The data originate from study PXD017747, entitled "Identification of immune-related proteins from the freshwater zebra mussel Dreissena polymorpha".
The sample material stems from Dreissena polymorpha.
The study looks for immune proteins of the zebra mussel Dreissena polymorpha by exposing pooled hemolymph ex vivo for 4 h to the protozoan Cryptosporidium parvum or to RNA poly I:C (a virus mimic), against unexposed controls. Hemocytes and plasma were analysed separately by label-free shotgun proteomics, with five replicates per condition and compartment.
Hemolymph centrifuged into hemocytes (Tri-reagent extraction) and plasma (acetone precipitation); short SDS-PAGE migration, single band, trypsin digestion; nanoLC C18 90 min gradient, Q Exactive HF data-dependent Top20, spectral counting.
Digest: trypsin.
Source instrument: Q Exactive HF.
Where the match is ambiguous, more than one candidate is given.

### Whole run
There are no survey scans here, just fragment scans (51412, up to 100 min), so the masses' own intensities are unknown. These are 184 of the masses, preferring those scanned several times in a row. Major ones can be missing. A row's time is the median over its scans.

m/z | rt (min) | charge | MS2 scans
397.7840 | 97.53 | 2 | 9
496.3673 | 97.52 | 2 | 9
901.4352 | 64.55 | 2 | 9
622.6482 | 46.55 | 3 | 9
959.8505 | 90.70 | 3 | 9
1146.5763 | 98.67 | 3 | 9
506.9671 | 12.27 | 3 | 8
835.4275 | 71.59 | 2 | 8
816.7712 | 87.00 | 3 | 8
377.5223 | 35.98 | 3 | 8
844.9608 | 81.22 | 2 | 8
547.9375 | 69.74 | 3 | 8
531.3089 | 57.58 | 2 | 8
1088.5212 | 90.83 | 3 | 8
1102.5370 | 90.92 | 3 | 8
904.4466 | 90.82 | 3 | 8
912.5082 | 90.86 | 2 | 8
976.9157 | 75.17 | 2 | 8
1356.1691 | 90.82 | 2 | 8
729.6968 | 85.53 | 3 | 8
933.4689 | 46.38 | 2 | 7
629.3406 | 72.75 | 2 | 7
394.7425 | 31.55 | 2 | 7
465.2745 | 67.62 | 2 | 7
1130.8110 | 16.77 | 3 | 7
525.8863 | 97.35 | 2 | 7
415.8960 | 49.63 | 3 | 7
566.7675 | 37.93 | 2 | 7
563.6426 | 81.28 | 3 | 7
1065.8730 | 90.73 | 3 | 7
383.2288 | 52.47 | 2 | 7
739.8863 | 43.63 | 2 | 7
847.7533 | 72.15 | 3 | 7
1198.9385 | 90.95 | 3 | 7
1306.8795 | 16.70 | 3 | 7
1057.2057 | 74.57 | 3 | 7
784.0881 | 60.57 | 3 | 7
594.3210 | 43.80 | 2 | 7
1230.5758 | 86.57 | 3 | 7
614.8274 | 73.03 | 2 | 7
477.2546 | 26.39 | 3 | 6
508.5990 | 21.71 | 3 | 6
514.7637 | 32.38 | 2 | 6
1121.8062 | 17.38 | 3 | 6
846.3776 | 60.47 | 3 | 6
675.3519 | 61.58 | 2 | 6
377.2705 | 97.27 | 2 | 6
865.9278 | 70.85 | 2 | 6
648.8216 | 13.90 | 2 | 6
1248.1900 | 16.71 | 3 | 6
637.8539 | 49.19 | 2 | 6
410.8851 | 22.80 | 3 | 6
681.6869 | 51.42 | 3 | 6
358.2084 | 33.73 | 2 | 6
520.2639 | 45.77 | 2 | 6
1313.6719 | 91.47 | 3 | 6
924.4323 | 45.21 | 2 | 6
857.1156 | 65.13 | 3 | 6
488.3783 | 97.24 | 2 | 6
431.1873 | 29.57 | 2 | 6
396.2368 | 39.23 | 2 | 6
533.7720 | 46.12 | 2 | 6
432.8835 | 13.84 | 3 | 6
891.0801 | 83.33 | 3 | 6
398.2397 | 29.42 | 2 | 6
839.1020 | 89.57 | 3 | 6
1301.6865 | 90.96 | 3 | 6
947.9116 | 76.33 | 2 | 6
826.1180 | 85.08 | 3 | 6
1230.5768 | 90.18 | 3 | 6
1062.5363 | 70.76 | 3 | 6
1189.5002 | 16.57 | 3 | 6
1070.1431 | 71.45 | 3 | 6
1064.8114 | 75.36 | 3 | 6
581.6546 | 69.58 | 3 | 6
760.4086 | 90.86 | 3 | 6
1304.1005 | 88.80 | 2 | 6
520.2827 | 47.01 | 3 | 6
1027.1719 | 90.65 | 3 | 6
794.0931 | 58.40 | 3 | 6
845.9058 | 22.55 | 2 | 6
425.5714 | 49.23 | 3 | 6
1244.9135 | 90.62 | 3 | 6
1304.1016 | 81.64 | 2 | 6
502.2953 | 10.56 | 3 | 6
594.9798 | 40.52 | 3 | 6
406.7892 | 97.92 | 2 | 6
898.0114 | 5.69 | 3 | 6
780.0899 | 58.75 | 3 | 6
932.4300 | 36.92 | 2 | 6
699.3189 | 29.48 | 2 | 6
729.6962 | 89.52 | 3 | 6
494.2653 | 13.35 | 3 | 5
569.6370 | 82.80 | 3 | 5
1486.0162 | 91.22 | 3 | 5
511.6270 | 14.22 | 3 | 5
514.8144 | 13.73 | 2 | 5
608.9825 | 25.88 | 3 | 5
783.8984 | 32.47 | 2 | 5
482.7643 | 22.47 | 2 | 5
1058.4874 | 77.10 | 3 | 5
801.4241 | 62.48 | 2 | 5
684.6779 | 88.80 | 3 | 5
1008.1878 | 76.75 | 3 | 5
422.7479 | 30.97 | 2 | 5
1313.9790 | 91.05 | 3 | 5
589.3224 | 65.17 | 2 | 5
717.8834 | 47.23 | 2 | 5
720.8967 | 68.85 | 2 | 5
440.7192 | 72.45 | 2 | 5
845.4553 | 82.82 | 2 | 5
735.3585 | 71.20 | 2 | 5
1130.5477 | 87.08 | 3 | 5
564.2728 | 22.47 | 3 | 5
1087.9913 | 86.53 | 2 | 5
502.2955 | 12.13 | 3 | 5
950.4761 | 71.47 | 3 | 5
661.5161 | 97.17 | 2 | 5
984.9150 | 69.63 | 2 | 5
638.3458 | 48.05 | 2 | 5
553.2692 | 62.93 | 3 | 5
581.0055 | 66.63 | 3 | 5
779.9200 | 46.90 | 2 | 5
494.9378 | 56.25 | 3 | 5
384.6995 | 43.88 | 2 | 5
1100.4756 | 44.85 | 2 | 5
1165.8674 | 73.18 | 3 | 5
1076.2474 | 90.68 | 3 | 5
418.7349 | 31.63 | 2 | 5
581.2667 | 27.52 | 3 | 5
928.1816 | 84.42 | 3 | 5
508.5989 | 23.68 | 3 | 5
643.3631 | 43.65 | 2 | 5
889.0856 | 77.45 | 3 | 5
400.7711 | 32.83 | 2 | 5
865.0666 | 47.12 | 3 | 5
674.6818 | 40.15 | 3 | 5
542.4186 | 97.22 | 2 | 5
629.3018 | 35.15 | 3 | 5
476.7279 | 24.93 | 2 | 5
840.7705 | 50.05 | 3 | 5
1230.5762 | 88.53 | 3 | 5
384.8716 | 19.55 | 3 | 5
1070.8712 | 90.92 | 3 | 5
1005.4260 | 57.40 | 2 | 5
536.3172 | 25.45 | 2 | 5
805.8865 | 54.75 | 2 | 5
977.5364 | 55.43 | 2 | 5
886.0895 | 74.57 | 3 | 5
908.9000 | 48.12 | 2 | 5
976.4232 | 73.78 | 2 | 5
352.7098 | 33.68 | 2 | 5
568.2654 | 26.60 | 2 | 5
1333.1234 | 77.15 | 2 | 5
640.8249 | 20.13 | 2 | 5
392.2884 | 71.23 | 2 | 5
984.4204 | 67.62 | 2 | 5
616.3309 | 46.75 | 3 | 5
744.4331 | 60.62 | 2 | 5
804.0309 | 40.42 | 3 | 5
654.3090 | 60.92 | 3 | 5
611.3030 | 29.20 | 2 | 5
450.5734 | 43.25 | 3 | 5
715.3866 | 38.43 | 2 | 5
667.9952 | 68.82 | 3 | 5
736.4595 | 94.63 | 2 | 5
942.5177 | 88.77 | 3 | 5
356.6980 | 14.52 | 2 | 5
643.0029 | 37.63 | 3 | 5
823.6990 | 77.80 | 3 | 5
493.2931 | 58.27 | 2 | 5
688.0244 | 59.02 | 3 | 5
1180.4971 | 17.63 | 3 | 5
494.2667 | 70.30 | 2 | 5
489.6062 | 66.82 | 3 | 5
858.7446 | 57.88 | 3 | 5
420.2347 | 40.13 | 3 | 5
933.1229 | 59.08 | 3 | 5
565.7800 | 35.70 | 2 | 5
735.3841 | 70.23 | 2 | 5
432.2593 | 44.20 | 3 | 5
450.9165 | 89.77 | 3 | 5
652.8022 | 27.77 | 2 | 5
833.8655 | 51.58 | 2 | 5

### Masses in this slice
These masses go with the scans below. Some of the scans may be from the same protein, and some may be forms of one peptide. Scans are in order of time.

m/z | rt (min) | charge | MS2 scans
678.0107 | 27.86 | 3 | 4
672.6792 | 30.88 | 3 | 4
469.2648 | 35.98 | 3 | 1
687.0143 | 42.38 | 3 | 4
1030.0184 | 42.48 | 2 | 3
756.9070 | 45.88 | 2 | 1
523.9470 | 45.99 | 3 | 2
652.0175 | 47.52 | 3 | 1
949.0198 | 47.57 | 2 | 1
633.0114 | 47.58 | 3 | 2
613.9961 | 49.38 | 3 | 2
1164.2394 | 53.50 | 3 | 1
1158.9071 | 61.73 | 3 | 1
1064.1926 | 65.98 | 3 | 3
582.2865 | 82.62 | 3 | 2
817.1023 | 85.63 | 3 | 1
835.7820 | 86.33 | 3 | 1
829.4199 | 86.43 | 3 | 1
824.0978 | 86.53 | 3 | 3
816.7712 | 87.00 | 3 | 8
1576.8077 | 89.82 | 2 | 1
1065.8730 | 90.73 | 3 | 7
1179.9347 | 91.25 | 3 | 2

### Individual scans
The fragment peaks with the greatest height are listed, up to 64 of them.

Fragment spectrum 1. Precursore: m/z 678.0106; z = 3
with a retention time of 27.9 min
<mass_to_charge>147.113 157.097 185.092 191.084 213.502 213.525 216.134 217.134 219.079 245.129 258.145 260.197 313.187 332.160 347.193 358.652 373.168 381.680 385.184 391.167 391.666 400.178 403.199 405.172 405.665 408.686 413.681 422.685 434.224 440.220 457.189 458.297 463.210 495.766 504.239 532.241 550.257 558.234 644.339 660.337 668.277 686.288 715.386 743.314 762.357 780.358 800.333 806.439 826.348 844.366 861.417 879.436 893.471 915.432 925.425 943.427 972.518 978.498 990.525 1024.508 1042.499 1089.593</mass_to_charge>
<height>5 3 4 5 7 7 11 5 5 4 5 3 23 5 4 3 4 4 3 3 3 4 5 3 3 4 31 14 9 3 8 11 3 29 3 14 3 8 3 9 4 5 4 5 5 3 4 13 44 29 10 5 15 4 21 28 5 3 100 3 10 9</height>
Marked peaks: {"y1": 147.113, "int PS-CO": 157.097, "int PS": 185.092, "a2": 191.084, "int SK": 216.134, "int PF-CO": 217.134, "b2": 219.079, "int PF": 245.129, "y2-H2O": 258.145, "int PSK": 313.187, "int PFS": 332.160, "y3": 347.193, "int PFSA": 403.199, "b8-H2O²⁺": 413.681, "b8²⁺": 422.685, "y4": 434.224, "b4": 457.189, "b9-H2O²⁺": 463.210, "y9²⁺": 495.766, "int PFSAE": 532.241, "b5": 558.234, "int PSKPFS": 644.339, "y6-H2O": 660.337, "b6-H2O": 668.277, "b6": 686.288, "b7": 743.314, "b8-CH4SO": 780.358, "y7": 806.439, "b8-H2O": 826.348, "b8": 844.366, "b9-CH4SO": 879.436, "y8": 893.471, "a9": 915.432, "b9-H2O": 925.425, "b9": 943.427, "y9-H2O": 972.518, "b10-CH4SO": 978.498, "y9": 990.525, "b10": 1042.499, "y10": 1089.593}
Proposed sequence: M(ox)ATHTQGTVVPSKPFSAEK, probability 0.99
Source protein: Annexin (DPMN_098065, A0A9D4R6A9)

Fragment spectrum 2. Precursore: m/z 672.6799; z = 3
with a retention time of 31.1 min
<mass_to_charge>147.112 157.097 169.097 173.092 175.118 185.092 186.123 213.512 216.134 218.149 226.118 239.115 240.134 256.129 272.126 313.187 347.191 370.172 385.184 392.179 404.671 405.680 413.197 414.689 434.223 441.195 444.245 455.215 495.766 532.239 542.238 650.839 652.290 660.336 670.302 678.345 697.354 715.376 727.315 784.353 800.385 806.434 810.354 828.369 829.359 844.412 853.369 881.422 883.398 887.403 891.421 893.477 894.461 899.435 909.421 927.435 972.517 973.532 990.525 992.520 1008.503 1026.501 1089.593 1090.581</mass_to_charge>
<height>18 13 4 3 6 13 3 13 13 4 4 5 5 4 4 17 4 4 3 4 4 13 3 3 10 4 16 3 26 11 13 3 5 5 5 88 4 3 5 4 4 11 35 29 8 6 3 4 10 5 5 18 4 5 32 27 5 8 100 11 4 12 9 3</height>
Compared with scan 1, this peptide measures about 15.99 Da lighter. The peaks in common include scan 1's y1, y3, y4, y7, y8, y9, y9²⁺ and y10. Shifted by that mass: that scan's b4 to 441.195, b5 to 542.238, b6 to 670.302, b7 to 727.315, b8 to 828.369.
Marked peaks: {"y1": 147.112, "int PS-CO": 157.097, "int AT": 173.092, "int PS": 185.092, "int SK": 216.134, "int TH": 239.115, "int PSK": 313.187, "y3": 347.191, "b8-H2O²⁺": 405.680, "a4": 413.197, "b8²⁺": 414.689, "y4": 434.223, "b4": 441.195, "b9-H2O²⁺": 455.215, "y9²⁺": 495.766, "int PFSAE": 532.239, "b5": 542.238, "b6-H2O": 652.290, "y6-H2O": 660.336, "b6": 670.302, "y6": 678.345, "b7": 727.315, "y7": 806.434, "b8-H2O": 810.354, "b8": 828.369, "y8": 893.477, "a9": 899.435, "b9-H2O": 909.421, "b9": 927.435, "y9-H2O": 972.517, "y9": 990.525, "b10-H2O": 1008.503, "b10": 1026.501, "y10": 1089.593}
Proposed sequence: MATHTQGTVVPSKPFSAEK, probability 0.99
Source protein: Annexin (DPMN_098065, A0A9D4R6A9)

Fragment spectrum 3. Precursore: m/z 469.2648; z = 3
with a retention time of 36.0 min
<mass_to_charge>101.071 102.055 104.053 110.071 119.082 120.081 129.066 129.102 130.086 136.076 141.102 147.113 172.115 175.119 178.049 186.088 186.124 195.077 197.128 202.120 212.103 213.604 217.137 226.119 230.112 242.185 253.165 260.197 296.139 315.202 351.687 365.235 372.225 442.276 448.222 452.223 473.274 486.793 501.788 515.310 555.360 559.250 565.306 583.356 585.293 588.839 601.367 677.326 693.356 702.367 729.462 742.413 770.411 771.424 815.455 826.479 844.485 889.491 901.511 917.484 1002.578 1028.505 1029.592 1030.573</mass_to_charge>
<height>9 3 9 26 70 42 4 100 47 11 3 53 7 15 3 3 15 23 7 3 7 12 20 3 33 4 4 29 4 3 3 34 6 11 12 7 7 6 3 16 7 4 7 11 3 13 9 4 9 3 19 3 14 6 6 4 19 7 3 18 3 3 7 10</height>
Marked peaks: {"imm. Q": 101.071, "imm. E": 102.055, "imm. F": 120.081, "y1-H2O": 129.102, "y1-NH3": 130.086, "y1": 147.113, "a2": 202.120, "b2-H2O": 212.103, "b2": 230.112, "y2-H2O": 242.185, "y2": 260.197, "y6²⁺": 365.235, "y8²⁺": 486.793, "y9²⁺": 515.310, "y10²⁺": 588.839, "b6": 677.326, "y6": 729.462, "y7-H2O": 826.479, "y7": 844.485, "y9": 1029.592}
Proposed sequence: TQFGKDLRAELK, probability 0.99
Source protein: Annexin (DPMN_098065, A0A9D4R6A9)

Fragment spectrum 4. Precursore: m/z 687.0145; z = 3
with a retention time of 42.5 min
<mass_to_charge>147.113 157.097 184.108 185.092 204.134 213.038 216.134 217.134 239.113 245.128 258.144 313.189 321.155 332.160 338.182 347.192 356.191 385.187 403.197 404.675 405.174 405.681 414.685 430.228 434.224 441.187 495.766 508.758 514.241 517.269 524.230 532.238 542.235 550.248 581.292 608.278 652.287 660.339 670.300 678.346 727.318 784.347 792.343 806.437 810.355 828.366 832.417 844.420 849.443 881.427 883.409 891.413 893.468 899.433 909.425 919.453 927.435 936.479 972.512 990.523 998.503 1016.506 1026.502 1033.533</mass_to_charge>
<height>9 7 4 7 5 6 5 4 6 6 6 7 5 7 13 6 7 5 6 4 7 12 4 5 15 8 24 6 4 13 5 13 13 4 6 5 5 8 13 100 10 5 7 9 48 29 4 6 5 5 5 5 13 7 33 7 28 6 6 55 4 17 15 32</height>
Against scan 2, this peptide measures about 43.00 Da heavier. Recurring here: that scan's b8, b8²⁺, b9, b10, y1, y3, y4 and y6. Shifted by that mass, divided by the ion's charge: that scan's y7 to 849.443, y8 to 936.479, y9 to 1033.533, y9²⁺ to 517.269.
Marked peaks: {"y1": 147.113, "int PS-CO": 157.097, "int PS": 185.092, "int PF-CO": 217.134, "int TH": 239.113, "int PF": 245.128, "y2-H2O": 258.144, "int PFS": 332.160, "int PSK(carb)-H2O": 338.182, "y3": 347.192, "int PSK(carb)": 356.191, "int PFSA": 403.197, "b8-H2O²⁺": 405.681, "b8²⁺": 414.685, "y4": 434.224, "b4": 441.187, "y9-NH3²⁺": 508.758, "a5": 514.241, "y9²⁺": 517.269, "b5-H2O": 524.230, "int PFSAE": 532.238, "b5": 542.235, "y5": 581.292, "b6-H2O": 652.287, "y6-H2O": 660.339, "b6": 670.300, "y6": 678.346, "b7": 727.318, "b8-H2O": 810.355, "b8": 828.366, "y7-NH3": 832.417, "y7": 849.443, "b9-H2O": 909.425, "y8-NH3": 919.453, "b9": 927.435, "y8": 936.479, "a10": 998.503, "y9-NH3": 1016.506, "b10": 1026.502, "y9": 1033.533}
Proposed sequence: MATHTQGTVVPSK(carb)PFSAEK, probability 0.90
Source protein: Annexin (DPMN_098065, A0A9D4R6A9)

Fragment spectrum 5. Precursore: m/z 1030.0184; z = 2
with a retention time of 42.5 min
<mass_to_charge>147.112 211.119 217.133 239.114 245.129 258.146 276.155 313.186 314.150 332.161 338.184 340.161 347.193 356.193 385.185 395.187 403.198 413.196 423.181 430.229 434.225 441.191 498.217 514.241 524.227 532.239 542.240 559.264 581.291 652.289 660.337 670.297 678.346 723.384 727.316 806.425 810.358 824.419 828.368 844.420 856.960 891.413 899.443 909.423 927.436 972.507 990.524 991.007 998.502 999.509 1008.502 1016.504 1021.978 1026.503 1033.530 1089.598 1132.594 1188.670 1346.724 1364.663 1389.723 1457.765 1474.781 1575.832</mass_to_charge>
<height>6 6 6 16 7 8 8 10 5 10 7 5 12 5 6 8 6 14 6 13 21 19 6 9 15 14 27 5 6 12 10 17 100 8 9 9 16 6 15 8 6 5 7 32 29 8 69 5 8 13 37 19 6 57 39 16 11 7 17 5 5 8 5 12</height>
Same neutral mass as scan 4, in a different charge state and at about the same time. Recurring here: scan 4's b9, b10, y1, y3, y4, y5, y6 and y9.
Marked peaks: {"y1": 147.112, "int TH-CO": 211.119, "int PF-CO": 217.133, "int TH": 239.114, "int PF": 245.129, "y2-H2O": 258.146, "y2": 276.155, "int PFS-H2O": 314.150, "int PFS": 332.161, "int PSK(carb)-H2O": 338.184, "int THT": 340.161, "y3": 347.193, "int PSK(carb)": 356.193, "int PFSA": 403.198, "a4": 413.196, "b4-H2O": 423.181, "y4": 434.225, "b4": 441.191, "a5": 514.241, "b5-H2O": 524.227, "int PFSAE": 532.239, "b5": 542.240, "y5": 581.291, "b6-H2O": 652.289, "y6-H2O": 660.337, "b6": 670.297, "y6": 678.346, "b7": 727.316, "b8-H2O": 810.358, "b8": 828.368, "a9": 899.443, "b9-H2O": 909.423, "b9": 927.436, "a10": 998.502, "b10-H2O": 1008.502, "y9-NH3": 1016.504, "b10": 1026.503, "y9": 1033.530, "y10": 1132.594, "b13-NH3": 1364.663}
Proposed sequence: MATHTQGTVVPSK(carb)PFSAEK, probability 0.90
Source protein: Annexin (DPMN_098065, A0A9D4R6A9)

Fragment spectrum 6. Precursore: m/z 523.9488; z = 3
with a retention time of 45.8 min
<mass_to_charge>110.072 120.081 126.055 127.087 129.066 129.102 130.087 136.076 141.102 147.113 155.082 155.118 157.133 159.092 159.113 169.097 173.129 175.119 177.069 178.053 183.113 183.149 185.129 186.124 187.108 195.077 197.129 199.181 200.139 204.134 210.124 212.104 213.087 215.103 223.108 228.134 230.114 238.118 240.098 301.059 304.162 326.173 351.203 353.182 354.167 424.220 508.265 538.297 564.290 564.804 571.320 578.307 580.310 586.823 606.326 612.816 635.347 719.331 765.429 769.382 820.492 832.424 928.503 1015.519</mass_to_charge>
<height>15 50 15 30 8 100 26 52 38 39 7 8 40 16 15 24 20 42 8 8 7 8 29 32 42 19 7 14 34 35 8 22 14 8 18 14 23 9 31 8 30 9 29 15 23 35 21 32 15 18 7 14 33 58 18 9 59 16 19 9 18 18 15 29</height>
Marked peaks: {"imm. F": 120.081, "y1-H2O": 129.102, "y1-NH3": 130.087, "imm. Y": 136.076, "y1": 147.113, "y2-H2O": 186.124, "y2-NH3": 187.108, "y2": 204.134, "a2": 230.114, "b2-H2O": 240.098, "y3": 351.203, "b3-H2O": 353.182, "b3-NH3": 354.167, "b4-H2O": 424.220, "y8²⁺": 508.265, "b5-NH3": 538.297, "y9²⁺": 564.804, "y5": 580.310, "y6": 765.429, "y7": 928.503, "y8": 1015.519}
Proposed sequence: QEIALSYK(cam)TQFGK, probability 0.90
Source protein: Annexin (DPMN_098065, A0A9D4R6A9)

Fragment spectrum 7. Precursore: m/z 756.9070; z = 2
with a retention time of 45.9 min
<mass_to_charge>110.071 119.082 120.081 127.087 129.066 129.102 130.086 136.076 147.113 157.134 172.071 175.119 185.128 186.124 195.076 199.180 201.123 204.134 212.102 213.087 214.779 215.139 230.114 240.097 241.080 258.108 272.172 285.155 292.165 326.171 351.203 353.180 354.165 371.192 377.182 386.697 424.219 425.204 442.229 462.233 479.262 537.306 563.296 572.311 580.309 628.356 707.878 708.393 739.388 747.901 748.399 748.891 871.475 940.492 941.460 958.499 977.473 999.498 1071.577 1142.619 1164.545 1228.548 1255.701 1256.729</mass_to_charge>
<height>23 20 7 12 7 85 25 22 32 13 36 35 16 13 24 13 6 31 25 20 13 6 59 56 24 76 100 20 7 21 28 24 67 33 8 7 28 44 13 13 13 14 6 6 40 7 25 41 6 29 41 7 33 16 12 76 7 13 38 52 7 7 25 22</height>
Against scan 6, this peptide measures about 57.03 Da lighter. Shared peaks include scan 6's y1, y2, y3 and y5. Moved by the same mass: that scan's y7 to 871.475, y8 to 958.499.
Marked peaks: {"imm. F": 120.081, "y1-H2O": 129.102, "y1-NH3": 130.086, "imm. Y": 136.076, "y1": 147.113, "int IA-CO": 157.134, "int IA": 185.128, "y2-H2O": 186.124, "int LS": 201.123, "y2": 204.134, "a2": 230.114, "b2-H2O": 240.097, "b2-NH3": 241.080, "b2": 258.108, "int YK": 292.165, "y3": 351.203, "b3-H2O": 353.180, "b3-NH3": 354.165, "b3": 371.192, "int TQF": 377.182, "b4-H2O": 424.219, "b4-NH3": 425.204, "b4": 442.229, "y4-NH3": 462.233, "y4": 479.262, "b5-H2O": 537.306, "y10-NH3²⁺": 563.296, "y5": 580.309, "y11²⁺": 628.356, "prec-H2O²⁺": 747.901, "prec-NH3²⁺": 748.399, "y7": 871.475, "y8-H2O": 940.492, "y8": 958.499, "y9": 1071.577, "y10": 1142.619, "y11": 1255.701}
Proposed sequence: QEIALSYKTQFGK, probability 0.99
Source protein: Annexin (DPMN_098065, A0A9D4R6A9)

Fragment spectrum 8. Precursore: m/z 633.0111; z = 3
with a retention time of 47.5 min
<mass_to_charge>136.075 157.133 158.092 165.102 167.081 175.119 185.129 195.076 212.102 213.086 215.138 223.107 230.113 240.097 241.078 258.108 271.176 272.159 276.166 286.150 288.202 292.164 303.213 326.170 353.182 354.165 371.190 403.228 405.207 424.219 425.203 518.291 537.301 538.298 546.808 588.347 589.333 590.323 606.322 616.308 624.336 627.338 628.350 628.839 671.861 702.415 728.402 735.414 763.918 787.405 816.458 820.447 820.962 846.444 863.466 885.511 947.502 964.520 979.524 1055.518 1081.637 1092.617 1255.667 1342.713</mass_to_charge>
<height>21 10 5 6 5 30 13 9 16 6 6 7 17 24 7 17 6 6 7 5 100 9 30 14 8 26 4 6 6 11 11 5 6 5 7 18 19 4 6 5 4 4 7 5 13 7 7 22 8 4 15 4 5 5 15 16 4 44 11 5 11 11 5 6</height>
Relative to scan 6, the neutral mass is about 327.19 Da heavier. Shifted by that mass, divided by the ion's charge: that scan's y6 to 1092.617 (y9 here), y7 to 1255.667 (y10 here), y8 to 1342.713 (y11 here), y8²⁺ to 671.861 (y11²⁺ here), y9²⁺ to 728.402 (y12²⁺ here).
Marked peaks: {"imm. Y": 136.075, "int IA-CO": 157.133, "y1-NH3": 158.092, "y1": 175.119, "int IA": 185.129, "a2": 230.113, "b2-H2O": 240.097, "b2-NH3": 241.078, "b2": 258.108, "y2-NH3": 271.176, "int ALS": 272.159, "y2": 288.202, "int YK": 292.164, "b3-H2O": 353.182, "b3-NH3": 354.165, "b3": 371.190, "y3": 403.228, "b4-H2O": 424.219, "b4-NH3": 425.203, "b5-H2O": 537.301, "y9-NH3²⁺": 538.298, "y9²⁺": 546.808, "y5": 588.347, "y15³⁺": 590.323, "b6-H2O": 624.336, "prec-NH3³⁺": 627.338, "y10²⁺": 628.350, "y11²⁺": 671.861, "y12²⁺": 728.402, "y6": 735.414, "y13²⁺": 763.918, "b7-H2O": 787.405, "y14²⁺": 820.447, "y7-NH3": 846.444, "y7": 863.466, "y8-NH3": 947.502, "y8": 964.520, "y9": 1092.617, "y10": 1255.667, "y11": 1342.713}
Proposed sequence: QEIALSYKTQFGKDLR, probability 0.99
Source protein: Annexin (DPMN_098065, A0A9D4R6A9)

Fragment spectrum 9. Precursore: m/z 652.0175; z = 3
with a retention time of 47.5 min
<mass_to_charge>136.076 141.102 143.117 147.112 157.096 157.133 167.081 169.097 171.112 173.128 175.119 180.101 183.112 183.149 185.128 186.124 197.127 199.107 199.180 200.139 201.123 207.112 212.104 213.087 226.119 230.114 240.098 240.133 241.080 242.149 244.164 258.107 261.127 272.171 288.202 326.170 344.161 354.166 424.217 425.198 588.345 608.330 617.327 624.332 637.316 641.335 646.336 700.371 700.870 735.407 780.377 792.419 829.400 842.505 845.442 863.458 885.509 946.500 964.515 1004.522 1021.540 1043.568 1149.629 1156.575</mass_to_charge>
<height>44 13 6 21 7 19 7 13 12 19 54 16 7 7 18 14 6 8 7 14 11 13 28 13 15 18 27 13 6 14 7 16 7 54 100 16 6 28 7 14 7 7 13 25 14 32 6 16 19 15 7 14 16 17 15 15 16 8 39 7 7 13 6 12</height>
Compared with scan 8, the neutral mass is about 57.02 Da heavier. The peaks in common include that scan's b2, y1, y2, y5, y6, y7 and y8. Shifted by that mass, divided by the ion's charge: scan 8's y9 to 1149.629, y11²⁺ to 700.371, y13²⁺ to 792.419.
Marked peaks: {"imm. Y": 136.076, "int IA-CO": 157.133, "int LS-CO": 173.128, "y1": 175.119, "int LS-H2O": 183.112, "int IA": 185.128, "int GK": 186.124, "int LS": 201.123, "a2": 230.114, "b2-H2O": 240.098, "b2-NH3": 241.080, "b2": 258.107, "y2": 288.202, "b3-NH3": 354.166, "b4-H2O": 424.217, "b4-NH3": 425.198, "y5": 588.345, "b6-H2O": 624.332, "prec-NH3³⁺": 646.336, "y11²⁺": 700.371, "y11²⁺+i": 700.870, "y6": 735.407, "y13²⁺": 792.419, "y7-H2O": 845.442, "y7": 863.458, "y8-H2O": 946.500, "y8": 964.515, "y9": 1149.629}
Proposed sequence: QEIALSYK(cam)TQFGKDLR, probability 0.75
Source protein: Annexin (DPMN_098065, A0A9D4R6A9), if the peptide is right

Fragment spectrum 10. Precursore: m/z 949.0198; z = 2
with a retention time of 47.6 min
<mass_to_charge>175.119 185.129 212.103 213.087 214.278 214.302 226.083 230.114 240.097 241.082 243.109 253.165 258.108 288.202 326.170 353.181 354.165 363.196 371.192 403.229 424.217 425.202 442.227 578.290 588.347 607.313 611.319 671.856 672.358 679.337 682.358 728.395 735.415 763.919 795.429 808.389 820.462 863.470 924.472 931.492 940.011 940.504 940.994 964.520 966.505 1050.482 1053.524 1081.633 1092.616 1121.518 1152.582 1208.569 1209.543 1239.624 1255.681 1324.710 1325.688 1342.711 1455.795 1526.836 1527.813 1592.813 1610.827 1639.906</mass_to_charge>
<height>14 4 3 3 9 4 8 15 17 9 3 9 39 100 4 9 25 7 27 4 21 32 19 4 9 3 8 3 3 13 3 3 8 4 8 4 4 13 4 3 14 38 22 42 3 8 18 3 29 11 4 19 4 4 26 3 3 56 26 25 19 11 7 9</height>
The same neutral mass as scan 8, at another charge and at about the same time. The peaks in common include scan 8's y8, y9, y10, y11, y11²⁺, y12²⁺, y13²⁺ and y14²⁺.
Marked peaks: {"y1": 175.119, "int IA": 185.129, "a2": 230.114, "b2-H2O": 240.097, "b2-NH3": 241.082, "b2": 258.108, "y2": 288.202, "b3-H2O": 353.181, "b3-NH3": 354.165, "b3": 371.192, "y3": 403.229, "b4-H2O": 424.217, "b4-NH3": 425.202, "b4": 442.227, "y5": 588.347, "y11²⁺": 671.856, "y11²⁺+i": 672.358, "y12²⁺": 728.395, "y6": 735.415, "y13²⁺": 763.919, "y14²⁺": 820.462, "y7": 863.470, "prec-H2O²⁺": 940.011, "prec-NH3²⁺": 940.504, "y8": 964.520, "y9": 1092.616, "y10": 1255.681, "y11-H2O": 1324.710, "y11-NH3": 1325.688, "y11": 1342.711, "y12": 1455.795, "y13": 1526.836, "y14": 1639.906}
Proposed sequence: QEIALSYKTQFGKDLR, probability 0.90
Source protein: Annexin (DPMN_098065, A0A9D4R6A9)

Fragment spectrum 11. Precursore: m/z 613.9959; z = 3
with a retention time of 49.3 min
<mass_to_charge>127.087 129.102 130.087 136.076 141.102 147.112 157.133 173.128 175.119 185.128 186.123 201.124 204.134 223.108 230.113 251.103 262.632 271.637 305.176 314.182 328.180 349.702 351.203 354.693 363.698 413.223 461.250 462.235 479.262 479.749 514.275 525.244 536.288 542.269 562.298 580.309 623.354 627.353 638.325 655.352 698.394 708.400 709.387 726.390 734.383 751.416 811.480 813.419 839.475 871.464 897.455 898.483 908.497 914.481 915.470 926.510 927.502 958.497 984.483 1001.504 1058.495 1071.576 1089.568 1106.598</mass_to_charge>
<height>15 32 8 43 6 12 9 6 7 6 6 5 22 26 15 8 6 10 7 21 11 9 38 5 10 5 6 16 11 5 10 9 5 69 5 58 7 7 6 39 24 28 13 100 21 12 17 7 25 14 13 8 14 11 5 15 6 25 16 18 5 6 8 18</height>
Against scan 6, this peptide measures about 270.14 Da heavier. Shared peaks include scan 6's y1, y2, y3 and y5.
Marked peaks: {"y1-H2O": 129.102, "y1-NH3": 130.087, "imm. Y": 136.076, "y1": 147.112, "int IA-CO": 157.133, "int LS-CO": 173.128, "int IA": 185.128, "y2-H2O": 186.123, "int LS": 201.124, "y2": 204.134, "int SY-CO": 223.108, "int TQ": 230.113, "int SY": 251.103, "b4-H2O²⁺": 262.632, "b4²⁺": 271.637, "b5²⁺": 328.180, "y3": 351.203, "b6-H2O²⁺": 354.693, "b6²⁺": 363.698, "b3": 413.223, "y4-H2O": 461.250, "y4-NH3": 462.235, "y4": 479.262, "a4": 514.275, "b4-NH3": 525.244, "b9-H2O²⁺": 536.288, "b4": 542.269, "y5-H2O": 562.298, "y5": 580.309, "a5": 627.353, "b5-NH3": 638.325, "b5": 655.352, "a6": 698.394, "b6": 726.390, "y6-NH3": 734.383, "y6": 751.416, "a7": 811.480, "b7": 839.475, "y7-NH3": 897.455, "b8-H2O": 908.497, "y7": 914.481, "b8": 926.510, "y8-NH3": 984.483, "y8": 1001.504, "b9": 1089.568}
Proposed sequence: QRQEIALSYK(carb)TQFGK, probability 0.90
Source protein: Annexin (DPMN_098065, A0A9D4R6A9)

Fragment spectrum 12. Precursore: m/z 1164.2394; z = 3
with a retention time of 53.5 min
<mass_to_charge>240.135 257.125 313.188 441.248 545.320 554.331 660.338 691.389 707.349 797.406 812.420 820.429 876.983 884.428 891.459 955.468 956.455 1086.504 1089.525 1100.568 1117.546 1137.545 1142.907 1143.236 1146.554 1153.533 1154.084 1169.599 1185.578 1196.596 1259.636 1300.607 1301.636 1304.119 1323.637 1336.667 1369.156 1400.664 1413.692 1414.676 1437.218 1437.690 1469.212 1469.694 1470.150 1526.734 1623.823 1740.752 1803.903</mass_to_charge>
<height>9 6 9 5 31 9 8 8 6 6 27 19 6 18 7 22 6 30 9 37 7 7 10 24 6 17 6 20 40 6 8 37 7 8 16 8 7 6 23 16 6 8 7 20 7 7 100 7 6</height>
Marked peaks: {"int QQ": 257.125, "b3": 313.188, "b4": 441.248, "y4": 545.320, "b5": 554.331, "y5": 660.338, "b6": 691.389, "y12²⁺": 707.349, "y6": 797.406, "y14²⁺": 812.420, "b7": 820.429, "y7": 884.428, "b8": 891.459, "y8": 955.468, "y9": 1086.504, "b10-CH4SO": 1089.525, "prec-CH4SO³⁺": 1142.907, "prec-CH4SO³⁺+i": 1143.236, "b11-CH4SO": 1146.554, "b10": 1153.533, "y21²⁺": 1169.599, "y10": 1185.578, "b23-H2O²⁺": 1259.636, "y11": 1300.607, "b12": 1323.637, "y25²⁺": 1400.664, "y12": 1413.692, "y26²⁺": 1469.212, "y14": 1623.823}
Proposed sequence: LAQQLHEAM(ox)DGLGTEEKPIIDVMASHDNKQR, probability 0.99
Source protein: Annexin (DPMN_098065, A0A9D4R6A9)

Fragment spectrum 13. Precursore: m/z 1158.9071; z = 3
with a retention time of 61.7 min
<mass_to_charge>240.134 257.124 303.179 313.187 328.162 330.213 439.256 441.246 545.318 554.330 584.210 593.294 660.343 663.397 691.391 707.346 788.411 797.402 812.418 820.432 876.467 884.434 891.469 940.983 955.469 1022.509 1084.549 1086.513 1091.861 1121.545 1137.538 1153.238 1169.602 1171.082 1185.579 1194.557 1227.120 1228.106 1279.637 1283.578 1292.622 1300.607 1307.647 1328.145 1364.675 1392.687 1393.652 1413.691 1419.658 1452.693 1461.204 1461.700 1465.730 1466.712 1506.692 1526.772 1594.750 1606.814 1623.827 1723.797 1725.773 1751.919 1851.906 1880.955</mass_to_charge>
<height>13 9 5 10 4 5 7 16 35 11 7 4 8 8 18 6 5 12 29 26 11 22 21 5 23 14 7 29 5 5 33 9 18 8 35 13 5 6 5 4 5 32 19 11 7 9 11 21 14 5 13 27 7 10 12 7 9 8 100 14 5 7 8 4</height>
Relative to scan 12, this peptide measures about 16.00 Da lighter. Shared peaks include that scan's y9, y10, y11, y12, y12²⁺, y14, y14²⁺ and y21²⁺. Moved by the same mass, divided by the ion's charge: scan 12's b10 to 1137.538, b12 to 1307.647, y26²⁺ to 1461.204.
Marked peaks: {"int QQ": 257.124, "y2": 303.179, "b3": 313.187, "int AQQ": 328.162, "int PIID": 439.256, "b4": 441.246, "y4": 545.318, "b5": 554.330, "y10²⁺": 593.294, "y5": 660.343, "a6": 663.397, "b6": 691.391, "y12²⁺": 707.346, "y6": 797.402, "y14²⁺": 812.418, "b7": 820.432, "y15²⁺": 876.467, "y7": 884.434, "b8": 891.469, "y16²⁺": 940.983, "y8": 955.469, "b9": 1022.509, "y19²⁺": 1084.549, "y9": 1086.513, "b10": 1137.538, "prec-NH3³⁺": 1153.238, "y21²⁺": 1169.602, "y10": 1185.579, "b11": 1194.557, "y22²⁺": 1227.120, "y11-NH3": 1283.578, "y23²⁺": 1292.622, "y11": 1300.607, "b12": 1307.647, "y24²⁺": 1328.145, "b13": 1364.675, "y12": 1413.691, "y26-NH3²⁺": 1452.693, "y26²⁺": 1461.204, "y26²⁺+i": 1461.700, "y13": 1526.772, "b15": 1594.750, "y14-NH3": 1606.814, "y14": 1623.827, "b16": 1723.797, "y15": 1751.919, "b17": 1851.906, "y16": 1880.955}
Proposed sequence: LAQQLHEAMDGLGTEEKPIIDVMASHDNKQR, probability 0.99
Source protein: Annexin (DPMN_098065, A0A9D4R6A9)

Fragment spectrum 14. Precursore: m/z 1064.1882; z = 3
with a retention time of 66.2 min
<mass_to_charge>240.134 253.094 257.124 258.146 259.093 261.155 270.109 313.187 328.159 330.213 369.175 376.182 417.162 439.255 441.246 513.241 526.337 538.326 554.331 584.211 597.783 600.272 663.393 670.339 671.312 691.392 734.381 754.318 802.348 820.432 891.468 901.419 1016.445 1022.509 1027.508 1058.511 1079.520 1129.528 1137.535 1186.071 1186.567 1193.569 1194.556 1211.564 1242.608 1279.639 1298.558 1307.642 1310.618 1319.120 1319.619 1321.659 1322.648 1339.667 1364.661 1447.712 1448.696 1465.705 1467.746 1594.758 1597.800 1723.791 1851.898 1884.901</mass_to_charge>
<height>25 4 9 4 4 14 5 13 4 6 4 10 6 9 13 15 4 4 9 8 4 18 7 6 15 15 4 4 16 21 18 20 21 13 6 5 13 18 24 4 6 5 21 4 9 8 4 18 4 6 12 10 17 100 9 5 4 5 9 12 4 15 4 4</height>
Against scan 13, this peptide measures about 284.16 Da lighter. The peaks in common include that scan's b9, b10, b11, b12, b13, b15, b16 and b17. Shifted by that mass: scan 13's y4 to 261.155 (y2 here), y5 to 376.182 (y3 here), y6 to 513.241 (y4 here), y7 to 600.272 (y5 here), y8 to 671.312 (y6 here).
Marked peaks: {"int EK-H2O": 240.134, "int HD": 253.094, "y4²⁺": 257.124, "int EK": 258.146, "int EE": 259.093, "y2": 261.155, "b3": 313.187, "int AQQ": 328.159, "y3": 376.182, "int GTEE": 417.162, "int PIID": 439.255, "b4": 441.246, "y4": 513.241, "a5": 526.337, "int PIIDV": 538.326, "b5": 554.331, "b11²⁺": 597.783, "y5": 600.272, "a6": 663.393, "y12²⁺": 670.339, "y6": 671.312, "b6": 691.392, "y13²⁺": 734.381, "y7": 802.348, "b7": 820.432, "b8": 891.468, "y8": 901.419, "y9": 1016.445, "b9": 1022.509, "y19²⁺": 1027.508, "prec-NH3³⁺": 1058.511, "y10": 1129.528, "b10": 1137.535, "y22²⁺": 1186.071, "y22²⁺+i": 1186.567, "b11": 1194.556, "y11": 1242.608, "a12": 1279.639, "b12": 1307.642, "y24-NH3²⁺": 1310.618, "y24²⁺": 1319.120, "y24²⁺+i": 1319.619, "y12-H2O": 1321.659, "y12-NH3": 1322.648, "y12": 1339.667, "b13": 1364.661, "b14-H2O": 1447.712, "b14-NH3": 1448.696, "b14": 1465.705, "y13": 1467.746, "b15": 1594.758, "b16": 1723.791, "b17": 1851.898}
Proposed sequence: LAQQLHEAMDGLGTEEKPIIDVMASHDNK, probability 0.99
Source protein: Annexin (DPMN_098065, A0A9D4R6A9)

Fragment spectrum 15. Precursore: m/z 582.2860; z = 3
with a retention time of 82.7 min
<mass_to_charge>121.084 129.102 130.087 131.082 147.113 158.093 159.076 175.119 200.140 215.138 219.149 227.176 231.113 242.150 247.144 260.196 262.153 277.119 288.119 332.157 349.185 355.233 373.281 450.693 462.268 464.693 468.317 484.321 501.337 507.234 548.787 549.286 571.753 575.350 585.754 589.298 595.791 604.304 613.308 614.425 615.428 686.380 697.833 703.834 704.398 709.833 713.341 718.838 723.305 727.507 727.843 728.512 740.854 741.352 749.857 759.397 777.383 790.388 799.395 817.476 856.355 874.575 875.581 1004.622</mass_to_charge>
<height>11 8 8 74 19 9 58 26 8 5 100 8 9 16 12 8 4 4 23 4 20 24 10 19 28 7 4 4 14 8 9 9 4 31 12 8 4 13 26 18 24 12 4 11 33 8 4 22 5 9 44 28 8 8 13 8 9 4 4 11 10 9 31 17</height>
Marked peaks: {"y1-NH3": 158.093, "y1": 175.119, "a2": 219.149, "int GAL": 242.150, "b2": 247.144, "y2": 262.153, "y3-NH3": 332.157, "y3": 349.185, "int GALI": 355.233, "y4": 462.268, "y5": 575.350, "y11-H2O²⁺": 604.304, "y11²⁺": 613.308, "y6-H2O": 686.380, "y6": 704.398, "y14-H2O²⁺": 740.854, "y14-NH3²⁺": 741.352, "y14²⁺": 749.857, "y15-H2O²⁺": 790.388, "y15²⁺": 799.395, "y7": 817.476}
Proposed sequence: FVGTDEGALIEILSSR with a calcium ion in place of two protons (+37.947 Da) (unlocalised), probability 0.90
Source protein: Annexin (DPMN_098065, A0A9D4R6A9)

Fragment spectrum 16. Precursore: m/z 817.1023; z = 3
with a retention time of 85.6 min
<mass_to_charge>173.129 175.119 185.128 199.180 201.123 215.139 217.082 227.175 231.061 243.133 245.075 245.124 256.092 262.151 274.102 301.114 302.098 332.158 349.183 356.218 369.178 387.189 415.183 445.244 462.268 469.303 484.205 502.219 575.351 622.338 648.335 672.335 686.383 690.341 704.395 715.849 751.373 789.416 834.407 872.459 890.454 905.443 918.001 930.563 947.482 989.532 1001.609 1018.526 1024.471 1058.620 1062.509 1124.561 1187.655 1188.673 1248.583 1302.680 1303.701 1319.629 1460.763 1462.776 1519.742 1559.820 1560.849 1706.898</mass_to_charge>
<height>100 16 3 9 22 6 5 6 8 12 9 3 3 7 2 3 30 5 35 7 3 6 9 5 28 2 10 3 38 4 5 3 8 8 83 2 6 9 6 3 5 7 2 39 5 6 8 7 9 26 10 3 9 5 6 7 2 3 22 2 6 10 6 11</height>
Compared with scan 15, this peptide measures about 704.45 Da heavier. The peaks in common include that scan's y1, y2, y3, y4, y5 and y6.
Marked peaks: {"a2": 173.129, "y1": 175.119, "int AI": 185.128, "int LI-CO": 199.180, "b2": 201.123, "int IE-CO": 215.139, "int TD": 217.082, "int LI": 227.175, "int N(deam)D": 231.061, "int IE": 243.133, "int DE": 245.075, "y2-NH3": 245.124, "int GTD-H2O": 256.092, "y2": 262.151, "int GTD": 274.102, "int N(deam)DA": 302.098, "y3-NH3": 332.158, "y3": 349.183, "int LIE": 356.218, "int IN(deam)DA": 415.183, "y4-NH3": 445.244, "y4": 462.268, "int LIEI": 469.303, "b5-H2O": 484.205, "b5": 502.219, "y5": 575.351, "y6-H2O": 686.383, "y6": 704.395, "b14-H2O²⁺": 715.849, "b8-H2O": 872.459, "b8": 890.454, "y17²⁺": 918.001, "y8": 930.563, "b9": 989.532, "y9": 1001.609, "y10": 1058.620, "y11": 1187.655, "y12": 1302.680, "y14": 1460.763, "b15": 1519.742, "y15": 1559.820, "y16": 1706.898}
Proposed sequence: SIN(deam)DAIKFVGTDEGALIEILSSR, probability 0.95
Source protein: Annexin (DPMN_098065, A0A9D4R6A9)

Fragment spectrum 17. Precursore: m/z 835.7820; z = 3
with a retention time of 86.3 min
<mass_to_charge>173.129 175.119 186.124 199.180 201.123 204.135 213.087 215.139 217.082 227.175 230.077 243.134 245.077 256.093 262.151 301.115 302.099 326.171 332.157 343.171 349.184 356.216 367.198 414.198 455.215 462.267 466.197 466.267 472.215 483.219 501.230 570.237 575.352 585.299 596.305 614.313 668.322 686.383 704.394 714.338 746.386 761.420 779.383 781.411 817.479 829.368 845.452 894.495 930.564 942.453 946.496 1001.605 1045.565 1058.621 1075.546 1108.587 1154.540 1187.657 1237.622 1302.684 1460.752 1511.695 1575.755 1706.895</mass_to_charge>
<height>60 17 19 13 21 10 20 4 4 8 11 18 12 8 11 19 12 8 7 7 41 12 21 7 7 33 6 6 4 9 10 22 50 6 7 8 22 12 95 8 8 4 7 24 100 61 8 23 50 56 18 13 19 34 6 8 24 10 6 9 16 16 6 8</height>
Compared with scan 16, this peptide measures about 56.04 Da heavier. Shared peaks include scan 16's y6, y8, y9, y10, y11, y12, y14 and y16. Shifted by that mass: scan 16's b8 to 946.496, b9 to 1045.565, b15 to 1575.755.
Marked peaks: {"a2": 173.129, "y1": 175.119, "int LI-CO": 199.180, "b2": 201.123, "int IE-CO": 215.139, "int TD": 217.082, "int LI": 227.175, "int ND": 230.077, "int IE": 243.134, "int DE": 245.077, "y2": 262.151, "int NDA": 301.115, "int DEG": 302.099, "y3-NH3": 332.157, "y3": 349.184, "int LIE": 356.216, "int INDA": 414.198, "y4": 462.267, "b5-H2O": 483.219, "b5": 501.230, "y5": 575.352, "b6-H2O": 596.305, "b6": 614.313, "y6-H2O": 686.383, "y6": 704.394, "b15-H2O²⁺": 779.383, "b7-H2O": 781.411, "y7": 817.479, "y8": 930.564, "b8": 946.496, "y9": 1001.605, "b9": 1045.565, "y10": 1058.621, "y11": 1187.657, "y12": 1302.684, "y14": 1460.752, "b15": 1575.755, "y16": 1706.895}
Proposed sequence: SINDAIK(cam)FVGTDEGALIEILSSR, probability 0.90
Source protein: Annexin (DPMN_098065, A0A9D4R6A9)

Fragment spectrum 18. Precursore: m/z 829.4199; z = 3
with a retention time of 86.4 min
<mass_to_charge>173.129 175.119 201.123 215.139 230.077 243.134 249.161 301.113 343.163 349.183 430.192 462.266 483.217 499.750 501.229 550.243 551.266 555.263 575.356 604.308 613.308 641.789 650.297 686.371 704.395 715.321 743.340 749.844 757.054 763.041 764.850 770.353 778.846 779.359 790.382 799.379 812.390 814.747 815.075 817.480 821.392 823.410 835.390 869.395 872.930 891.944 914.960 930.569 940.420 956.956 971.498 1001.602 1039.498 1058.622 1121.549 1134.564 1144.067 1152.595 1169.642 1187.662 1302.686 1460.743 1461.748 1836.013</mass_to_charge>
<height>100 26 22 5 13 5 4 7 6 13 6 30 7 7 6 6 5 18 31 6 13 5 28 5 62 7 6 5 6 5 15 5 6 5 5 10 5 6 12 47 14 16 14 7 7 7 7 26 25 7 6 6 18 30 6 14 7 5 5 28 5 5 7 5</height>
Relative to scan 17, the neutral mass is about 19.09 Da lighter. Recurring here: scan 17's y4, y5, y6, y7, y8, y9, y10 and y11.
Marked peaks: {"a2": 173.129, "y1": 175.119, "b2": 201.123, "int IE-CO": 215.139, "int ND": 230.077, "int IE": 243.134, "int NDA": 301.113, "int IND": 343.163, "y3": 349.183, "b4": 430.192, "y4": 462.266, "b5-H2O": 483.217, "b5": 501.229, "y5": 575.356, "b12-NH3²⁺": 641.789, "b12²⁺": 650.297, "y6-H2O": 686.371, "y6": 704.395, "b14²⁺": 743.340, "y14²⁺": 749.844, "b15²⁺": 778.846, "y15-H2O²⁺": 790.382, "y15²⁺": 799.379, "y7": 817.480, "prec-H2O³⁺": 823.410, "b16²⁺": 835.390, "y16²⁺": 872.930, "b17²⁺": 891.944, "y8": 930.569, "y9": 1001.602, "y10": 1058.622, "y21-H2O²⁺": 1134.564, "y11-H2O": 1169.642, "y11": 1187.662}
Proposed sequence: SINDAIKFVGTDEGALIEILSSR + a calcium ion in place of two protons (+37.947 Da) (site open), probability 0.90
Source protein: Annexin (DPMN_098065, A0A9D4R6A9)

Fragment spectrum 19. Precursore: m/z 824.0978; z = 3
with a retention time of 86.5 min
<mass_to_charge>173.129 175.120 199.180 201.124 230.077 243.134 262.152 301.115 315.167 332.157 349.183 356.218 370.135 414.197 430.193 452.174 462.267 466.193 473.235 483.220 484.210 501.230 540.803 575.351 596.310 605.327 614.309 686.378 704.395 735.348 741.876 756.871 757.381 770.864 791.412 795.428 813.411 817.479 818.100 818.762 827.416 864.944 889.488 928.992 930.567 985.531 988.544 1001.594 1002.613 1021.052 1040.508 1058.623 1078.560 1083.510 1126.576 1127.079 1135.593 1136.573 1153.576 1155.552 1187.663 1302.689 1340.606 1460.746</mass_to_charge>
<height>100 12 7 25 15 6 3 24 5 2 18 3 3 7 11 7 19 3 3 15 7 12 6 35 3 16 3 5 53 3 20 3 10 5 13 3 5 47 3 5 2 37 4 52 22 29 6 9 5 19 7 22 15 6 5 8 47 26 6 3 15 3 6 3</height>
Against scan 17, the neutral mass is about 35.05 Da lighter. Recurring here: scan 17's y4, y5, y6, y7, y8, y9, y10 and y11.
Marked peaks: {"a2": 173.129, "y1": 175.120, "b2": 201.124, "int ND": 230.077, "int IE": 243.134, "y2": 262.152, "int NDA": 301.115, "b3": 315.167, "y3-NH3": 332.157, "y3": 349.183, "int LIE": 356.218, "int INDA": 414.197, "b4": 430.193, "y4": 462.267, "a5": 473.235, "b5-H2O": 483.220, "b5-NH3": 484.210, "b5": 501.230, "y5": 575.351, "b6-H2O": 596.310, "b6": 614.309, "y6-H2O": 686.378, "y6": 704.395, "b14²⁺": 735.348, "y14²⁺": 741.876, "b15²⁺": 770.864, "y15²⁺": 791.412, "y7": 817.479, "prec-H2O³⁺": 818.100, "b16²⁺": 827.416, "y16²⁺": 864.944, "b8": 889.488, "y17²⁺": 928.992, "y8": 930.567, "y18²⁺": 985.531, "b9": 988.544, "y9": 1001.594, "y19²⁺": 1021.052, "y10": 1058.623, "y20²⁺": 1078.560, "y21-H2O²⁺": 1126.576, "y21-NH3²⁺": 1127.079, "y21²⁺": 1135.593, "y11": 1187.663}
Proposed sequence: SINDAIKFVGTDEGALIEILSSR and a sodium ion in place of a proton (+21.982 Da), position not fixed by the fragments, probability 0.90
Source protein: Annexin (DPMN_098065, A0A9D4R6A9)

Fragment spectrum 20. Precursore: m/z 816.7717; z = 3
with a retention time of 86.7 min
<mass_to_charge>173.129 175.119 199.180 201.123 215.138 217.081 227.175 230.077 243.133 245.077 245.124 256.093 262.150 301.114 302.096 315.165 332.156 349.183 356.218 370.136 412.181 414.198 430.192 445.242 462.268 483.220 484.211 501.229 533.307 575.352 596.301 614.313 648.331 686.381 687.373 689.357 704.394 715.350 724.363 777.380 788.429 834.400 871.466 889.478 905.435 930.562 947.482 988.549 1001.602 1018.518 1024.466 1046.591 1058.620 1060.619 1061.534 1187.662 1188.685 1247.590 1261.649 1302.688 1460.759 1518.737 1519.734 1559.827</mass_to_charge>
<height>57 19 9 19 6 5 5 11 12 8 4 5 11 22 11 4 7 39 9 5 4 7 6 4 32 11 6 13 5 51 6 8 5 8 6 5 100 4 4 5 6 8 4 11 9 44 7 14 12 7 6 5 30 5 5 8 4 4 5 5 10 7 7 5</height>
Against scan 17, this peptide measures about 57.03 Da lighter. Recurring here: scan 17's y5, y6, y8, y9, y10, y11, y12 and y14. Shifted by that mass: that scan's b8 to 889.478, b9 to 988.549, b15 to 1518.737.
Marked peaks: {"a2": 173.129, "y1": 175.119, "int LI-CO": 199.180, "b2": 201.123, "int IE-CO": 215.138, "int TD": 217.081, "int LI": 227.175, "int ND": 230.077, "int IE": 243.133, "int DE": 245.077, "y2-NH3": 245.124, "y2": 262.150, "int NDA": 301.114, "int DEG": 302.096, "b3": 315.165, "y3-NH3": 332.156, "y3": 349.183, "int LIE": 356.218, "b4-H2O": 412.181, "int INDA": 414.198, "b4": 430.192, "b8²⁺": 445.242, "y4": 462.268, "b5-H2O": 483.220, "b5": 501.229, "y5": 575.352, "b6-H2O": 596.301, "b6": 614.313, "y6-H2O": 686.381, "y6-NH3": 687.373, "y6": 704.394, "b14-H2O²⁺": 715.350, "b14²⁺": 724.363, "b8-H2O": 871.466, "b8": 889.478, "y8": 930.562, "b9": 988.549, "y9": 1001.602, "y10": 1058.620, "y11": 1187.662, "b12": 1261.649, "y12": 1302.688, "y14": 1460.759, "b15": 1518.737, "b15+i": 1519.734, "y15": 1559.827}
Proposed sequence: SINDAIKFVGTDEGALIEILSSR, probability 0.99
Source protein: Annexin (DPMN_098065, A0A9D4R6A9)

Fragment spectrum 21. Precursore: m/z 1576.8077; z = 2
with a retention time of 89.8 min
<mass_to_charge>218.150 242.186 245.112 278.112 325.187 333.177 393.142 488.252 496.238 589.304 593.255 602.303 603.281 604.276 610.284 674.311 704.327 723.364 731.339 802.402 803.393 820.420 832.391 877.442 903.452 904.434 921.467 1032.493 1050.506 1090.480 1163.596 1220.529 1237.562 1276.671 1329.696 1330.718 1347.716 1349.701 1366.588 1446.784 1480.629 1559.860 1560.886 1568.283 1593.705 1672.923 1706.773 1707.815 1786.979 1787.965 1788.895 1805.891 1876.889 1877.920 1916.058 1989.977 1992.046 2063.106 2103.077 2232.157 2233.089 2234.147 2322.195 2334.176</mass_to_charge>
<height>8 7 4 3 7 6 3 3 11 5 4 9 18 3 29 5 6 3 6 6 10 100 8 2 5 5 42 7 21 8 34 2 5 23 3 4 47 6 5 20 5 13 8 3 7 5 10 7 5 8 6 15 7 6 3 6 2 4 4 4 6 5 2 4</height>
Marked peaks: {"y2": 218.150, "int LK": 242.186, "int NY": 278.112, "int PIN": 325.187, "y3": 333.177, "int NYD": 393.142, "int PINY": 488.252, "y4": 496.238, "y5-NH3": 593.255, "b5": 602.303, "int PINYD": 603.281, "y5": 610.284, "int PINYDA": 674.311, "y6": 723.364, "b6": 731.339, "y7-H2O": 802.402, "y7-NH3": 803.393, "y7": 820.420, "b7": 832.391, "b16²⁺": 903.452, "y8-NH3": 904.434, "y8": 921.467, "y9-H2O": 1032.493, "y9": 1050.506, "b10": 1090.480, "y10": 1163.596, "b11-NH3": 1220.529, "b11": 1237.562, "y11": 1276.671, "y12-H2O": 1329.696, "y12": 1347.716, "b12": 1366.588, "y13": 1446.784, "b13": 1480.629, "y14": 1559.860, "prec-NH3²⁺": 1568.283, "b14": 1593.705, "y15": 1672.923, "b15": 1706.773, "y16": 1786.979, "b16": 1805.891, "b17": 1876.889, "y17": 1916.058, "b18": 1989.977, "y18": 2063.106, "b19": 2103.077, "b20": 2232.157, "y20": 2234.147}
Proposed sequence: AELKC(cam)ETSGNFENLLVALLETPINYDAK, probability 0.90
Source protein: Annexin (DPMN_098065, A0A9D4R6A9)

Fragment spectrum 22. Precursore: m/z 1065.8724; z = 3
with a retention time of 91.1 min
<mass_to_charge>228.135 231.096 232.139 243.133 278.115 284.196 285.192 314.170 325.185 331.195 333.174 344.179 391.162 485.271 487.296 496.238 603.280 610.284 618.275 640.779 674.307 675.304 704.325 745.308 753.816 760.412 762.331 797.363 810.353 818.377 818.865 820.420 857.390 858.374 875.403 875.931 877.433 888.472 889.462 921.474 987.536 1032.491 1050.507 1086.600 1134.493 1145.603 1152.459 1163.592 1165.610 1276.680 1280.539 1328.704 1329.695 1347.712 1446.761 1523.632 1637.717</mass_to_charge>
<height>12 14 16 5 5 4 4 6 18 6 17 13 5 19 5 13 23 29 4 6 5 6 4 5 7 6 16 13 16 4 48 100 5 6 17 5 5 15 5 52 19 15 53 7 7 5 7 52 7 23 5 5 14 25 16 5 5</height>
Compared with scan 21, this peptide measures about 42.99 Da heavier. Recurring here: scan 21's y5, y7, y8, y9, y10, y11, y12 and y13. Shifted by that mass: scan 21's b7 to 875.403, b11 to 1280.539, b13 to 1523.632.
Marked peaks: {"int NL": 228.135, "int ET": 231.096, "int EL": 243.133, "int NY": 278.115, "int LVA": 284.196, "int LK(carb)": 285.192, "b3": 314.170, "int PIN": 325.185, "y3": 333.174, "int LET": 344.179, "int NFE": 391.162, "b4": 485.271, "y4": 496.238, "int PINYD": 603.280, "y5": 610.284, "b11²⁺": 640.779, "b13-NH3²⁺": 753.816, "b13²⁺": 762.331, "b14-NH3²⁺": 810.353, "b14²⁺": 818.865, "y7": 820.420, "b7-H2O": 857.390, "b7-NH3": 858.374, "b7": 875.403, "y8": 921.474, "y9-H2O": 1032.491, "y9": 1050.507, "y10": 1163.592, "y11": 1276.680, "b11": 1280.539, "y12-H2O": 1329.695, "y12": 1347.712, "y13": 1446.761, "b13": 1523.632}
Proposed sequence: AELK(carb)C(cam)ETSGNFENLLVALLETPINYDAK, probability 0.90
Source protein: Annexin (DPMN_098065, A0A9D4R6A9)

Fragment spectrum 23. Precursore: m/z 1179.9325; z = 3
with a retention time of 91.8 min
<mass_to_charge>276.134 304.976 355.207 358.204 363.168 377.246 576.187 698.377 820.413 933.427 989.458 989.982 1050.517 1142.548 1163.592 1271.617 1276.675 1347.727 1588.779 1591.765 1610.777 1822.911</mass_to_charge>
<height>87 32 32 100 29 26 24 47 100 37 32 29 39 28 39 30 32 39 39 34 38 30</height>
Against scan 21, the neutral mass is about 385.17 Da heavier. The peaks in common include that scan's y7, y9, y10, y11 and y12.
Marked peaks: {"b6": 698.377, "y7": 820.413, "b16²⁺": 933.427, "b17²⁺": 989.982, "y9": 1050.517, "y10": 1163.592, "y11": 1276.675, "y12": 1347.727}
Proposed sequence: DLRAELKC(cam)ETSGNFEN(deam)LLVALLETPINYDAK, probability 0.55 or DLRAELKC(cam)ETSGN(deam)FENLLVALLETPINYDAK, probability 0.20 or DLRAELKC(cam)ETSGNFENLLVALLETPINYDAK picked at isotope +1, probability 0.15
The 1 Da shift has two readings: isotope or deamidation.
Source protein: Annexin (DPMN_098065, A0A9D4R6A9)

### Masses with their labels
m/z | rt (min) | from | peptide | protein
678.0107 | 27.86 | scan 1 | M(ox)ATHTQGTVVPSKPFSAEK | Annexin (A0A9D4R6A9)
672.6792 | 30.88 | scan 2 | MATHTQGTVVPSKPFSAEK | Annexin (A0A9D4R6A9)
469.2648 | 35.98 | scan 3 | TQFGKDLRAELK | Annexin (A0A9D4R6A9)
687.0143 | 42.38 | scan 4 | MATHTQGTVVPSK(carb)PFSAEK | Annexin (A0A9D4R6A9)
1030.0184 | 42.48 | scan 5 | MATHTQGTVVPSK(carb)PFSAEK | Annexin (A0A9D4R6A9)
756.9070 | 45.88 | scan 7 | QEIALSYKTQFGK | Annexin (A0A9D4R6A9)
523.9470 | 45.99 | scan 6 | QEIALSYK(cam)TQFGK | Annexin (A0A9D4R6A9)
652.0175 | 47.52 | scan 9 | QEIALSYK(cam)TQFGKDLR (uncertain) | Annexin (A0A9D4R6A9), if the peptide is right
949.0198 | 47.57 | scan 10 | QEIALSYKTQFGKDLR | Annexin (A0A9D4R6A9)
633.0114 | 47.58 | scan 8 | QEIALSYKTQFGKDLR | Annexin (A0A9D4R6A9)
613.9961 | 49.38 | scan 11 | QRQEIALSYK(carb)TQFGK | Annexin (A0A9D4R6A9)
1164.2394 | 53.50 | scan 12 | LAQQLHEAM(ox)DGLGTEEKPIIDVMASHDNKQR | Annexin (A0A9D4R6A9)
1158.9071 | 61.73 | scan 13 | LAQQLHEAMDGLGTEEKPIIDVMASHDNKQR | Annexin (A0A9D4R6A9)
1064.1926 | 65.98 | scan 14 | LAQQLHEAMDGLGTEEKPIIDVMASHDNK | Annexin (A0A9D4R6A9)
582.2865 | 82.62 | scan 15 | FVGTDEGALIEILSSR + a calcium ion in place of two protons (+37.947 Da) (site open) | Annexin (A0A9D4R6A9)
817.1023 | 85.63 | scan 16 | SIN(deam)DAIKFVGTDEGALIEILSSR | Annexin (A0A9D4R6A9)
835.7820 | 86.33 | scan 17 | SINDAIK(cam)FVGTDEGALIEILSSR | Annexin (A0A9D4R6A9)
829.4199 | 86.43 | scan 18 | SINDAIKFVGTDEGALIEILSSR with a calcium ion in place of two protons (+37.947 Da); the site is not settled | Annexin (A0A9D4R6A9)
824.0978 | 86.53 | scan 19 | SINDAIKFVGTDEGALIEILSSR, carrying a sodium ion in place of a proton (+21.982 Da) at an undetermined site | Annexin (A0A9D4R6A9)
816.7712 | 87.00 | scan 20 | SINDAIKFVGTDEGALIEILSSR | Annexin (A0A9D4R6A9)
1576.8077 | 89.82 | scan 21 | AELKC(cam)ETSGNFENLLVALLETPINYDAK | Annexin (A0A9D4R6A9)
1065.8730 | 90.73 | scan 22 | AELK(carb)C(cam)ETSGNFENLLVALLETPINYDAK | Annexin (A0A9D4R6A9)
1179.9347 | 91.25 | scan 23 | DLRAELKC(cam)ETSGNFEN(deam)LLVALLETPINYDAK (uncertain) | Annexin (A0A9D4R6A9)

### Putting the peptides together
- Scans 1, 2, 3, 4, 5, 6, 7, 8, 10, 11, 12, 13, 14, 15, 16, 17, 18, 19, 20, 21, 22 and 23: 11 peptides of Annexin (DPMN_098065, A0A9D4R6A9). These scans cover residues 10-126 of its 328 residues. Scan 9 may belong here too.